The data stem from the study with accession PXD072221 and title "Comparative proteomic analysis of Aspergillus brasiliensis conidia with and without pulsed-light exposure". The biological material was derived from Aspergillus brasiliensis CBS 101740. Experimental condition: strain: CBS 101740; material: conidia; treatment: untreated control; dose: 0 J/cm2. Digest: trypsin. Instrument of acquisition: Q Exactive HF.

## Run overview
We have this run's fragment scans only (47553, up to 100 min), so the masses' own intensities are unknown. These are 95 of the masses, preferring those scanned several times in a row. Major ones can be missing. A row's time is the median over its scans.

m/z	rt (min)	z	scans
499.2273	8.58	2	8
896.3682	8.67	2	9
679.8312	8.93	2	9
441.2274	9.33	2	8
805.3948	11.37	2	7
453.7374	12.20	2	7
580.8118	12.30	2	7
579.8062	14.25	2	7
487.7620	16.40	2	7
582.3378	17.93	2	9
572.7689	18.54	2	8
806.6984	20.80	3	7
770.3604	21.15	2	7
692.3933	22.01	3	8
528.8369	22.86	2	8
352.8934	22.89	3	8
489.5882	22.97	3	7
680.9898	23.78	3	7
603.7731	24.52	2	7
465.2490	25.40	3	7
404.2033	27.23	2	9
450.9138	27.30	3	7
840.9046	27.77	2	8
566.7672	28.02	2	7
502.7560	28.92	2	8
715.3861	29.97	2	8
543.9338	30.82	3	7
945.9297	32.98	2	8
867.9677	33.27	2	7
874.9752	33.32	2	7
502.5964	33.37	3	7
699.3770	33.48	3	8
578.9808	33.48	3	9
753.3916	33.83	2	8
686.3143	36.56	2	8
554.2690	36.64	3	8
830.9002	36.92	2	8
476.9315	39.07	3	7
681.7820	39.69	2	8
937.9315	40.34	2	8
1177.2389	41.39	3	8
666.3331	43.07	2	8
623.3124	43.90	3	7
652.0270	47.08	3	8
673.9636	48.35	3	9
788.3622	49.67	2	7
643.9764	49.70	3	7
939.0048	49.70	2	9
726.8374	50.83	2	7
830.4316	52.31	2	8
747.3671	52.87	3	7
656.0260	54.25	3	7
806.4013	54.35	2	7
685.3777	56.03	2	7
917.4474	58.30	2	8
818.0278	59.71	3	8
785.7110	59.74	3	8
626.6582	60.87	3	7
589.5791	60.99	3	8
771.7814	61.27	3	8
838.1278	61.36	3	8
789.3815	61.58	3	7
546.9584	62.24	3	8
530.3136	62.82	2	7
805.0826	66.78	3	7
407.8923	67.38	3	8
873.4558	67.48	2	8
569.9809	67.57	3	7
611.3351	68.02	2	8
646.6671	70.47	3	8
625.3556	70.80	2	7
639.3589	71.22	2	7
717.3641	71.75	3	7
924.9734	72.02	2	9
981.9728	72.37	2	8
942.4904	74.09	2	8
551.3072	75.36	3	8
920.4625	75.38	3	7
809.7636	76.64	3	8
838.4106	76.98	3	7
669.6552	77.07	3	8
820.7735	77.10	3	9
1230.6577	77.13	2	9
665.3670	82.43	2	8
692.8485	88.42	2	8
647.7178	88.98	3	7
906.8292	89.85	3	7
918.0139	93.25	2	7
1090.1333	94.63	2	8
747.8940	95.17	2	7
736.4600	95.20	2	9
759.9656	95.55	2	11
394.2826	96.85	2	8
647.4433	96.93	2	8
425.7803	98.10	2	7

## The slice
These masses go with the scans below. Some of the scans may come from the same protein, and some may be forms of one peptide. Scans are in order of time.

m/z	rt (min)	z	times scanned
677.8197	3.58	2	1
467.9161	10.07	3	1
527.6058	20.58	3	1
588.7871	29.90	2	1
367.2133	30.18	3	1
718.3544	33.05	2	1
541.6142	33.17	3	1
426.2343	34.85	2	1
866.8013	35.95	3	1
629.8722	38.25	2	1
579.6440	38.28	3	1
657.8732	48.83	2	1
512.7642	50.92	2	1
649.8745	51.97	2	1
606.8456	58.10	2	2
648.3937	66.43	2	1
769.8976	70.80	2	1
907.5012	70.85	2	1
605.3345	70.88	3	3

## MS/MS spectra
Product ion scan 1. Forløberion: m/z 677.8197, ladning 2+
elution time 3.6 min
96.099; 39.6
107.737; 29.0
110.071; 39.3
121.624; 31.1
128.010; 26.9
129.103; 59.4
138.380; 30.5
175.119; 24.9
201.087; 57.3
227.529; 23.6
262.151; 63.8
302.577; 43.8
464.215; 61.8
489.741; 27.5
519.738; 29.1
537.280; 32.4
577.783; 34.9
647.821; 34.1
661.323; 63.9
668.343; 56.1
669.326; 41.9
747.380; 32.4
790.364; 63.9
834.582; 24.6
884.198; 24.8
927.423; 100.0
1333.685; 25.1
Peak identities: 175.119 is y1+, 262.151 is y2+, 661.323 is y6+, 790.364 is y7+, 927.423 is y8+, 464.215 is y8++, 577.783 is y10++, 201.087 is b2+, 519.738 is y9-NH3++, 110.071 is Imm-H
Interpretation: AEVQHEAQAESR
Est. probability: 0.99
Other candidates: none in contention
From: SH3 domain-containing protein (ASPBRDRAFT_125583, A0A1L9UJS9)

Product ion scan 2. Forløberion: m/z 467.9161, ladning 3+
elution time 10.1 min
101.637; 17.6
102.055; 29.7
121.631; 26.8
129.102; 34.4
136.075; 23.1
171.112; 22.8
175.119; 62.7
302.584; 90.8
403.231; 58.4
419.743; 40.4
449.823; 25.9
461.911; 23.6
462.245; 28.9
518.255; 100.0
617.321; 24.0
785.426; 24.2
Peak identities: 175.119 is y1+, 403.231 is y3+, 518.255 is y4+, 617.321 is y5+, 785.426 is b6+, 102.055 is a1+, 461.911 is parent-H2O+++, 462.245 is parent-NH3+++
Interpretation: EIRKEEVDVER
Est. probability: 0.90
Other candidates: none in contention
From: Ubiquitin carboxyl-terminal hydrolase (ASPBRDRAFT_45288, A0A1L9UE68)

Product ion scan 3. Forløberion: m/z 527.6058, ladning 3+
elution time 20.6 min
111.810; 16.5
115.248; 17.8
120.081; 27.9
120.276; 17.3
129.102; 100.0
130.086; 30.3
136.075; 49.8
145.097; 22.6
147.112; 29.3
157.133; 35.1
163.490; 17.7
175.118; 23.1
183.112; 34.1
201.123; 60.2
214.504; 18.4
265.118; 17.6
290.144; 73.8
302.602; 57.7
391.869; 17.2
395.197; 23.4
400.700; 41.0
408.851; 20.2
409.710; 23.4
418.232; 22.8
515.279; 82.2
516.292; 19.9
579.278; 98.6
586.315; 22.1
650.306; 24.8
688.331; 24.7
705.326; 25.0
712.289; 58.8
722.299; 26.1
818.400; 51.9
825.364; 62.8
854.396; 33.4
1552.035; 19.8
Peak identities: no assignments
Interpretation: unidentified

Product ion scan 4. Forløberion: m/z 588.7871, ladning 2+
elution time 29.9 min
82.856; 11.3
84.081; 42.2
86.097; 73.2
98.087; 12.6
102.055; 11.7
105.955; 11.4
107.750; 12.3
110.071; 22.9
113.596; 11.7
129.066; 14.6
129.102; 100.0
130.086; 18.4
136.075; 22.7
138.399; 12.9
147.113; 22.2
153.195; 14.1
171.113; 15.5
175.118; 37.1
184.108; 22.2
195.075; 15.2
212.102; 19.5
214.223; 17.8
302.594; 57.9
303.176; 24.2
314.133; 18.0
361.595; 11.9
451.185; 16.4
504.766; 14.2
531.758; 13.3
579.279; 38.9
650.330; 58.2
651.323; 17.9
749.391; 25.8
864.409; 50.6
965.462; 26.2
Peak identities: 175.118 is y1+, 303.176 is y2+, 579.279 is y4+, 650.330 is y5+, 749.391 is y6+, 864.409 is y7+, 965.462 is y8+, 531.758 is y9++, 212.102 is b2+, 195.075 is b2-NH3+, 184.108 is a2+, 314.133 is internal PTD, 102.055 is Imm-E
Interpretation: NPTDVAFEQR
Est. probability: 0.99
Other candidates: none in contention
From: SH3 domain-containing protein (ASPBRDRAFT_125583, A0A1L9UJS9)

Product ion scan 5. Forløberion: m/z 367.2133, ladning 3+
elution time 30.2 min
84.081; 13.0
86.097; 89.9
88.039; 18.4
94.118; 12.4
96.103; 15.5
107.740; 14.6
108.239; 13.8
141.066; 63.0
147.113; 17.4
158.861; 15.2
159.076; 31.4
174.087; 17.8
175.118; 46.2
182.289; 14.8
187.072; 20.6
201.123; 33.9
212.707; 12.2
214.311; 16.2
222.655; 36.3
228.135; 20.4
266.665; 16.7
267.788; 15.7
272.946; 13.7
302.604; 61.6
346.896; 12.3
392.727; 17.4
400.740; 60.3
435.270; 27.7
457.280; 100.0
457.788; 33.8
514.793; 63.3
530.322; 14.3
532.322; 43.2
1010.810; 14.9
Peak identities: 175.118 is y1+, 222.655 is y3++, 400.740 is y6++, 457.280 is y7++, 514.793 is y8++, 187.072 is b2+, 159.076 is a2+, 228.135 is internal LN, 86.097 is Imm-L/I, 88.039 is Imm-D
Interpretation: ADLNLEIRR
Est. probability: 0.80
Other candidates: none in contention
From: SWIRM domain-containing protein (ASPBRDRAFT_54213, A0A1L9UKW2), if the peptide is right

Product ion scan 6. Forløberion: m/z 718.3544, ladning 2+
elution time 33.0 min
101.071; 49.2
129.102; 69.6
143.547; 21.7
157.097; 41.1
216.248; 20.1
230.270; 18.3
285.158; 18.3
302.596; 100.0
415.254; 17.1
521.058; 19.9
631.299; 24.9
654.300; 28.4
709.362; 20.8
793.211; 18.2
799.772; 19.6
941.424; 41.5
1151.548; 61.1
Peak identities: 654.300 is y6+, 941.424 is y9+, 1151.548 is y11+, 157.097 is b2+, 285.158 is b3+, 631.299 is y12-H2O++, 129.102 is a2+, 709.362 is parent-H2O++, 101.071 is Imm-Q
Interpretation: GVQPLSAETGADYK
Est. probability: 0.90
Other candidates: none in contention
From: SWIRM domain-containing protein (ASPBRDRAFT_54213, A0A1L9UKW2)

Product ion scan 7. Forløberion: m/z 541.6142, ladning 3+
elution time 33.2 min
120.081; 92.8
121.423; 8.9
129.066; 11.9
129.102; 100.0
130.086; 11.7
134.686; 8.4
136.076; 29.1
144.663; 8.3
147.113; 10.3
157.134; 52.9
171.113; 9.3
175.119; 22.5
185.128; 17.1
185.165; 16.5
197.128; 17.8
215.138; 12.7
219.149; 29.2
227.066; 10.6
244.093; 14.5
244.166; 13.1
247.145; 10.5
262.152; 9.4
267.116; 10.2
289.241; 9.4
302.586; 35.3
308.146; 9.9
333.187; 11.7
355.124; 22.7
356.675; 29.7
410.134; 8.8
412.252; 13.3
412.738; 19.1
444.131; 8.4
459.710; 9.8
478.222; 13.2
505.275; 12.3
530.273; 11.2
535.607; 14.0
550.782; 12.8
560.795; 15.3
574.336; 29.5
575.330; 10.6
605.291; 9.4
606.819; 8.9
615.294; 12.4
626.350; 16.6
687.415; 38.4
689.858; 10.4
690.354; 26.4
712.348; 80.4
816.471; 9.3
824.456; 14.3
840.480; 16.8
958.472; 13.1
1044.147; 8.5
Peak identities: 175.119 is y1+, 333.187 is y3+, 574.336 is y5+, 687.415 is y6+, 412.738 is y7++, 505.275 is y9++, 626.350 is y11++, 244.093 is b2+, 560.795 is y10-H2O++, 227.066 is b2-NH3+, 355.124 is b3-NH3+, 459.710 is b8-H2O++, 535.607 is parent-H2O+++
Interpretation: QDQLENAHLQIGTR
Est. probability: 0.99
Other candidates: none in contention
From: SH3 domain-containing protein (ASPBRDRAFT_125583, A0A1L9UJS9)

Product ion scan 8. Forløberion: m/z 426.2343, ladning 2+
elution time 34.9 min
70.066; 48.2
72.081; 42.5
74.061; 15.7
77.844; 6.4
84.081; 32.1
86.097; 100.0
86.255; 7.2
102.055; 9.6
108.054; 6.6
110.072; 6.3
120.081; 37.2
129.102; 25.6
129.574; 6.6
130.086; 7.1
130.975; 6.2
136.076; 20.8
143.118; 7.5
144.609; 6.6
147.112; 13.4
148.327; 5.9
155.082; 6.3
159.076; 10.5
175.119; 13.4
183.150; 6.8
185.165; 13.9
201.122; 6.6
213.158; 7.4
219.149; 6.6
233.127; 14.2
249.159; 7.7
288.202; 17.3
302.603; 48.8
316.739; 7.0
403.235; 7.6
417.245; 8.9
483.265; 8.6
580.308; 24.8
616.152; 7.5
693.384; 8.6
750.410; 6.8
Peak identities: 175.119 is y1+, 288.202 is y2+, 417.245 is y3+, 580.308 is y4+, 693.384 is y5+, 750.410 is y6+, 159.076 is b2+, 74.061 is a1+, 86.097 is Imm-L/I, 102.055 is Imm-E, 136.076 is Imm-Y
Interpretation: TGLYELR
Est. probability: 0.99
Other candidates: none in contention
From: Ubiquitin carboxyl-terminal hydrolase (ASPBRDRAFT_45288, A0A1L9UE68)

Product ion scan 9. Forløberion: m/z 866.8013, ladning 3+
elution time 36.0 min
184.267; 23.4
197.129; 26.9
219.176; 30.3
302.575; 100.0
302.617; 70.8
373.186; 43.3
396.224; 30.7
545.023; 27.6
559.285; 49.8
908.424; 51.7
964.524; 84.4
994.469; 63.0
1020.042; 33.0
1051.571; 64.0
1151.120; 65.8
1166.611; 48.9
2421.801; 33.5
Peak identities: 559.285 is y5+, 1051.571 is y10+, 964.524 is y18++, 396.224 is b4+, 373.186 is y3-H2O+, 1020.042 is y19-NH3++
Interpretation: GLQPFQPGPNHFVKPGKPLPATDR
Est. probability: 0.60
Other candidates: none in contention
From: SWIRM domain-containing protein (ASPBRDRAFT_54213, A0A1L9UKW2), if the peptide is right

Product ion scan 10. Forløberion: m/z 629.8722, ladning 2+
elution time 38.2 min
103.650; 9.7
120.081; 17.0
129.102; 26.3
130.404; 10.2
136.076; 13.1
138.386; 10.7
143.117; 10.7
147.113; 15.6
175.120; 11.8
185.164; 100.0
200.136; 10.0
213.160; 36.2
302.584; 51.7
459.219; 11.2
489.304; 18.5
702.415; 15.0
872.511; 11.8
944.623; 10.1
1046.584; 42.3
Peak identities: 147.113 is y1+, 489.304 is y4+, 702.415 is y6+, 1046.584 is y10+, 213.160 is b2+, 129.102 is y1-H2O+, 185.164 is a2+
Interpretation: LVSSAVNVTLQK
Est. probability: 0.90
Other candidates: none in contention
From: SWIRM domain-containing protein (ASPBRDRAFT_54213, A0A1L9UKW2)

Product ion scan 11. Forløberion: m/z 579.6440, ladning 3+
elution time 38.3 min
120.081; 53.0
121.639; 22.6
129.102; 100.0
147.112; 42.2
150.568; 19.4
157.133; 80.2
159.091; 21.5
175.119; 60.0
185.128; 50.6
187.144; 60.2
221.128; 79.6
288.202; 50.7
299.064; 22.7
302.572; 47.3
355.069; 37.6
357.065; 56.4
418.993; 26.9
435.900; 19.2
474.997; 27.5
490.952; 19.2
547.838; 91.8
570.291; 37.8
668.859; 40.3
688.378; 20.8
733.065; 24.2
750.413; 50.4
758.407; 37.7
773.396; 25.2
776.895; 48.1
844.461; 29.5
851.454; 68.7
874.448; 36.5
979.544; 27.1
Against scan 8, the neutral mass is about 885.46 Da heavier. Recurring here: that scan's y1+, y2+ and y6+.
Peak identities: 175.119 is y1+, 288.202 is y2+, 750.413 is y6+, 851.454 is y7+, 979.544 is y8+, 668.859 is y12++, 776.895 is y14++, 185.128 is b2+, 773.396 is b15-NH3++, 157.133 is a2+
Interpretation: LATDSGVNKTGLYELR
Est. probability: 0.90
Other candidates: none in contention
From: Ubiquitin carboxyl-terminal hydrolase (ASPBRDRAFT_45288, A0A1L9UE68)

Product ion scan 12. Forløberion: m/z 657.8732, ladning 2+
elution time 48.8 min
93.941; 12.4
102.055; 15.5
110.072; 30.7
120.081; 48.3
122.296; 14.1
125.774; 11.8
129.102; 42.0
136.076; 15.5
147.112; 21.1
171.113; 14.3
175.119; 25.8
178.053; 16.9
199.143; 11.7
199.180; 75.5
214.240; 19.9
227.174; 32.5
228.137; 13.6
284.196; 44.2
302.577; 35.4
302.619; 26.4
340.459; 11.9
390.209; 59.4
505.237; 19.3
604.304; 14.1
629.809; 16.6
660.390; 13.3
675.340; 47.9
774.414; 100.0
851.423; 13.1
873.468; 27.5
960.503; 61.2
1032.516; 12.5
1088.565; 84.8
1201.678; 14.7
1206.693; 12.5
Peak identities: 175.119 is y1+, 390.209 is y4+, 505.237 is y5+, 604.304 is y6+, 675.340 is y7+, 774.414 is y8+, 873.468 is y9+, 960.503 is y10+, 1088.565 is y12+, 227.174 is b2+, 284.196 is b3+, 199.180 is a2+, 171.113 is internal LG, 199.143 is internal VV
Interpretation: LLGASVVAVDAGSR
Est. probability: 0.99
Other candidates: none in contention
From: Tryptophan synthase (ASPBRDRAFT_117296, A0A1L9UXV4)

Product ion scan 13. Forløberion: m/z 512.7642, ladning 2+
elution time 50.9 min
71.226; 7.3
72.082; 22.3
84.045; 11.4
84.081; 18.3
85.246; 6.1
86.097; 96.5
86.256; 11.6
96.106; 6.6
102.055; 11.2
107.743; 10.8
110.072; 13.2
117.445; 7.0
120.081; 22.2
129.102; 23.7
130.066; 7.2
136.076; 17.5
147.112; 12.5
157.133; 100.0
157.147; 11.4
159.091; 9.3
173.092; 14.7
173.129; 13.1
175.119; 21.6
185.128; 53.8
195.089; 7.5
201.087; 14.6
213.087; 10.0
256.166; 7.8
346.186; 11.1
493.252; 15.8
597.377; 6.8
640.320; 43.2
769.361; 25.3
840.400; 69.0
Peak identities: 175.119 is y1+, 346.186 is y3+, 493.252 is y4+, 640.320 is y5+, 769.361 is y6+, 840.400 is y7+, 185.128 is b2+, 256.166 is b3+, 157.133 is a2+, 173.092 is internal AE-CO, 201.087 is internal AE, 84.045 is Imm-E-H2O, 86.097 is Imm-L/I, 102.055 is Imm-E, 120.081 is Imm-F
Interpretation: ALAEFFNGR
Est. probability: 0.99
Other candidates: none in contention
From: SWIRM domain-containing protein (ASPBRDRAFT_54213, A0A1L9UKW2)

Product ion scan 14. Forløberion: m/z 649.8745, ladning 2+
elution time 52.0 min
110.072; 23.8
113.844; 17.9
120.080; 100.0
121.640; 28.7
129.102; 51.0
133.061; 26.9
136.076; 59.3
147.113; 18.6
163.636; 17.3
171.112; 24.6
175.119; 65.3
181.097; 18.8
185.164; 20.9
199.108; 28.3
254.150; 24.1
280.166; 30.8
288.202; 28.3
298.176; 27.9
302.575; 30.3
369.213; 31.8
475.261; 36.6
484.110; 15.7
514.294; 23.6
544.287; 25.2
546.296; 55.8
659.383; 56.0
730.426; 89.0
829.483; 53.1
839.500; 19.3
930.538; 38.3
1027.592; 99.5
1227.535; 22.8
Peak identities: 175.119 is y1+, 475.261 is y5+, 546.296 is y6+, 659.383 is y7+, 730.426 is y8+, 829.483 is y9+, 930.538 is y10+, 1027.592 is y11+, 514.294 is y11++, 369.213 is b4+, 254.150 is b3-H2O+, 171.112 is internal VA, 181.097 is internal PT-H2O, 199.108 is internal PT, 280.166 is internal SLP-H2O, 298.176 is internal SLP
Interpretation: ASLPTVALAASAAR
Est. probability: 0.99
Other candidates: none in contention
From: SWIRM domain-containing protein (ASPBRDRAFT_54213, A0A1L9UKW2)

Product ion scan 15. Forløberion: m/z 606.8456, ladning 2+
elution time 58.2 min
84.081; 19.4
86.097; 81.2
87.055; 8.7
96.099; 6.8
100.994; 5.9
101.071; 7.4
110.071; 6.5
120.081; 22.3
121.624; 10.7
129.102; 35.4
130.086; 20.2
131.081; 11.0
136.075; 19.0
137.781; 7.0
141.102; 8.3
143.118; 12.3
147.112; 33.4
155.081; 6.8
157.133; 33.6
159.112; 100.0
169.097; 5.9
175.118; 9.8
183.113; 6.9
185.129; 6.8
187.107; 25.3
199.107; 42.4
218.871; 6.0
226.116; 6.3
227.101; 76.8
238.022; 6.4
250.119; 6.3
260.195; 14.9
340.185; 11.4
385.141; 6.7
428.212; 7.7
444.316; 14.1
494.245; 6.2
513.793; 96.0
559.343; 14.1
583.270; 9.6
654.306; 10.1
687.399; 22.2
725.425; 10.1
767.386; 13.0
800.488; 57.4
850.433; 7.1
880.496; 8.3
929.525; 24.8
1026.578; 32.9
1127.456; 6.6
Peak identities: 147.112 is y1+, 260.195 is y2+, 444.316 is y4+, 559.343 is y5+, 687.399 is y6+, 800.488 is y7+, 929.525 is y8+, 1026.578 is y9+, 513.793 is y9++, 187.107 is b2+, 129.102 is y1-H2O+, 130.086 is y1-NH3+, 169.097 is b2-H2O+, 159.112 is a2+, 157.133 is internal AL-CO, 185.129 is internal AL, 199.107 is internal PE-CO, 227.101 is internal PE, 340.185 is internal PEL, 428.212 is internal LQDA, 583.270 is internal PELQD, 654.306 is internal PELQDA, 84.081 is Imm-K-NH3, 86.097 is Imm-L/I, 101.071 is Imm-Q
Interpretation: SVPELQDALLK
Est. probability: 0.99
Other candidates: none in contention
From: Ubiquitin carboxyl-terminal hydrolase (ASPBRDRAFT_45288, A0A1L9UE68)

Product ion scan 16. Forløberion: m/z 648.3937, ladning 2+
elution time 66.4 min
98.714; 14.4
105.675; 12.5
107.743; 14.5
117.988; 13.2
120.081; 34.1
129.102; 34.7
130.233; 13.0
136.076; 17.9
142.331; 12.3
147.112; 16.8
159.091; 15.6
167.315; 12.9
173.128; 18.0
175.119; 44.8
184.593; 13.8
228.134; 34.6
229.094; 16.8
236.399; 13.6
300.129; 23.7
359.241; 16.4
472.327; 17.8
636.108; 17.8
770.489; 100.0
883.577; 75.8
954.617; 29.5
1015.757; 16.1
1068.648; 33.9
Peak identities: 175.119 is y1+, 359.241 is y3+, 472.327 is y4+, 770.489 is y7+, 883.577 is y8+, 954.617 is y9+, 1068.648 is y10+, 228.134 is b2+, 229.094 is internal NN, 300.129 is internal NNA
Interpretation: INNALGQILLAR
Est. probability: 0.99
Other candidates: none in contention
From: Tryptophan synthase (ASPBRDRAFT_117296, A0A1L9UXV4)

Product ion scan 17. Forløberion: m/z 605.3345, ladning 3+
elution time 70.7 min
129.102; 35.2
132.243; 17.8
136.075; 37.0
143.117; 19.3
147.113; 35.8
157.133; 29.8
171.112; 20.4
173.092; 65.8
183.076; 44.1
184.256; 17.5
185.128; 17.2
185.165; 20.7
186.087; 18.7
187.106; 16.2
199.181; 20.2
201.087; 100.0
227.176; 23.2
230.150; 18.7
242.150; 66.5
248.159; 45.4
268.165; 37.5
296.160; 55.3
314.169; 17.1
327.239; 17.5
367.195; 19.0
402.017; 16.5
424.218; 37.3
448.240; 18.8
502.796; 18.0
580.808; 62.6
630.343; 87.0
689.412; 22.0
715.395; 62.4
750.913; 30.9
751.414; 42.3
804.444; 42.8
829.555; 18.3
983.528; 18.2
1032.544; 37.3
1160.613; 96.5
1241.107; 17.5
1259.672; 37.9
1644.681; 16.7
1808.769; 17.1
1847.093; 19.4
Peak identities: 147.113 is y1+, 248.159 is y2+, 448.240 is y4+, 689.412 is y6+, 804.444 is y7+, 1032.544 is y9+, 1160.613 is y11+, 580.808 is y11++, 1259.672 is y12+, 630.343 is y12++, 715.395 is y14++, 750.913 is y15++, 201.087 is b2+, 314.169 is b3+, 129.102 is y1-H2O+, 230.150 is y2-H2O+, 183.076 is b2-H2O+, 296.160 is b3-H2O+, 367.195 is b4-H2O+, 424.218 is b5-H2O+, 173.092 is a2+, 143.117 is internal GL-CO, 157.133 is internal AI-CO, 171.112 is internal GL, 185.128 is internal AI, 242.150 is internal IAG, 751.414 is y15++ 13C
Interpretation: EAIAGLVGAEVDKLAETK
Est. probability: 0.99
Other candidates: none in contention
From: CipC-like antibiotic response protein (ASPBRDRAFT_195167, A0A1L9ULB4)

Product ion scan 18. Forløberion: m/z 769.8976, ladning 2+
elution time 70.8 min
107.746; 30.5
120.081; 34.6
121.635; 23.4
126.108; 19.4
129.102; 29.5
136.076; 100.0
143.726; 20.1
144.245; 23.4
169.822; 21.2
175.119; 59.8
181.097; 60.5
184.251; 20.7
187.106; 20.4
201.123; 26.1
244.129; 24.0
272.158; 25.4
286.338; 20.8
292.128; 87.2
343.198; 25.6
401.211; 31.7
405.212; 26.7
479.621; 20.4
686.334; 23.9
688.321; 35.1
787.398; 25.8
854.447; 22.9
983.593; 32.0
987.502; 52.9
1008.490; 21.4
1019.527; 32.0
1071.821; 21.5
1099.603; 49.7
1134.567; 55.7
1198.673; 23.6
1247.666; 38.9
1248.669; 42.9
Peak identities: 175.119 is y1+, 401.211 is y3+, 686.334 is y6+, 787.398 is y7+, 987.502 is y9+, 1134.567 is y10+, 1247.666 is y11+, 292.128 is b2+, 405.212 is b3+, 201.123 is internal SL, 272.158 is internal LTG, 120.081 is Imm-F, 136.076 is Imm-Y, 1248.669 is y11+ 13C
Interpretation: YQLFSLTGVEPER
Est. probability: 0.99
Other candidates: none in contention
From: Ubiquitin carboxyl-terminal hydrolase (ASPBRDRAFT_45288, A0A1L9UE68)

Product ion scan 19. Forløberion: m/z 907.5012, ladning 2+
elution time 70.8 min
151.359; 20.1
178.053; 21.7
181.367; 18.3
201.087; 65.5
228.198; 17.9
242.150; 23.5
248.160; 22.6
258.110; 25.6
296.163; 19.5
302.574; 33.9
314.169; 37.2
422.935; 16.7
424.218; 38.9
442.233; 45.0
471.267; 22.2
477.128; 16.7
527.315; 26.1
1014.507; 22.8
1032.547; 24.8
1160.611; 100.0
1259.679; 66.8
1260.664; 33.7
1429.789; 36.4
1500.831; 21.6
Same neutral mass as scan 17, in a different charge state and at about the same time. Shared peaks include that scan's b2+, b3+, y2+, y9+, y11+ and y12+.
Peak identities: 248.160 is y2+, 1032.547 is y9+, 1160.611 is y11+, 1259.679 is y12+, 1429.789 is y14+, 1500.831 is y15+, 201.087 is b2+, 314.169 is b3+, 442.233 is b5+, 296.163 is b3-H2O+, 424.218 is b5-H2O+, 242.150 is internal IAG, 258.110 is internal GAE
Interpretation: EAIAGLVGAEVDKLAETK
Est. probability: 0.90
Other candidates: none in contention
From: CipC-like antibiotic response protein (ASPBRDRAFT_195167, A0A1L9ULB4)

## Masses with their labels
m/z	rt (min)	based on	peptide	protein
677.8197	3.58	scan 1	AEVQHEAQAESR	SH3 domain-containing protein (A0A1L9UJS9)
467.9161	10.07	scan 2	EIRKEEVDVER	Ubiquitin carboxyl-terminal hydrolase (A0A1L9UE68)
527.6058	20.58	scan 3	no label	-
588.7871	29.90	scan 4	NPTDVAFEQR	SH3 domain-containing protein (A0A1L9UJS9)
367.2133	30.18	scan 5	ADLNLEIRR (uncertain)	SWIRM domain-containing protein (A0A1L9UKW2), if the peptide is right
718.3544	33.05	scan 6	GVQPLSAETGADYK	SWIRM domain-containing protein (A0A1L9UKW2)
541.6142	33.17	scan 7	QDQLENAHLQIGTR	SH3 domain-containing protein (A0A1L9UJS9)
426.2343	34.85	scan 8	TGLYELR	Ubiquitin carboxyl-terminal hydrolase (A0A1L9UE68)
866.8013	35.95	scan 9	GLQPFQPGPNHFVKPGKPLPATDR (uncertain)	SWIRM domain-containing protein (A0A1L9UKW2), if the peptide is right
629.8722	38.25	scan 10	LVSSAVNVTLQK	SWIRM domain-containing protein (A0A1L9UKW2)
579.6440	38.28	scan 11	LATDSGVNKTGLYELR	Ubiquitin carboxyl-terminal hydrolase (A0A1L9UE68)
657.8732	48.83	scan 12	LLGASVVAVDAGSR	Tryptophan synthase (A0A1L9UXV4)
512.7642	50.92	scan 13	ALAEFFNGR	SWIRM domain-containing protein (A0A1L9UKW2)
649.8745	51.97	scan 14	ASLPTVALAASAAR	SWIRM domain-containing protein (A0A1L9UKW2)
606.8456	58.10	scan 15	SVPELQDALLK	Ubiquitin carboxyl-terminal hydrolase (A0A1L9UE68)
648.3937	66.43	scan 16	INNALGQILLAR	Tryptophan synthase (A0A1L9UXV4)
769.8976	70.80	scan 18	YQLFSLTGVEPER	Ubiquitin carboxyl-terminal hydrolase (A0A1L9UE68)
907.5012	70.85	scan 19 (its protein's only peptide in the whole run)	EAIAGLVGAEVDKLAETK	CipC-like antibiotic response protein (A0A1L9ULB4) (rests on one peptide)
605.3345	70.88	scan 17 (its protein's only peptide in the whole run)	EAIAGLVGAEVDKLAETK	CipC-like antibiotic response protein (A0A1L9ULB4) (rests on one peptide)

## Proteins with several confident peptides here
- Scans 1, 4 and 7: 3 peptides of SH3 domain-containing protein (ASPBRDRAFT_125583, A0A1L9UJS9). These scans cover residues 405-416, 1027-1036 and 1046-1059 of its 1208 residues.
- Scans 2, 8, 11, 15 and 18: 5 peptides of Ubiquitin carboxyl-terminal hydrolase (ASPBRDRAFT_45288, A0A1L9UE68). These scans cover residues 30-42, 131-141, 388-398 and 483-498 of its 574 residues.
- Scans 6, 10, 13 and 14: 4 peptides of SWIRM domain-containing protein (ASPBRDRAFT_54213, A0A1L9UKW2). These scans cover residues 152-160, 563-576, 591-602 and 688-701 of its 705 residues. Scans 5 and 9 may belong here too.
- Scans 12 and 16: 2 peptides of Tryptophan synthase (ASPBRDRAFT_117296, A0A1L9UXV4). These scans cover residues 408-419 and 471-484 of its 723 residues.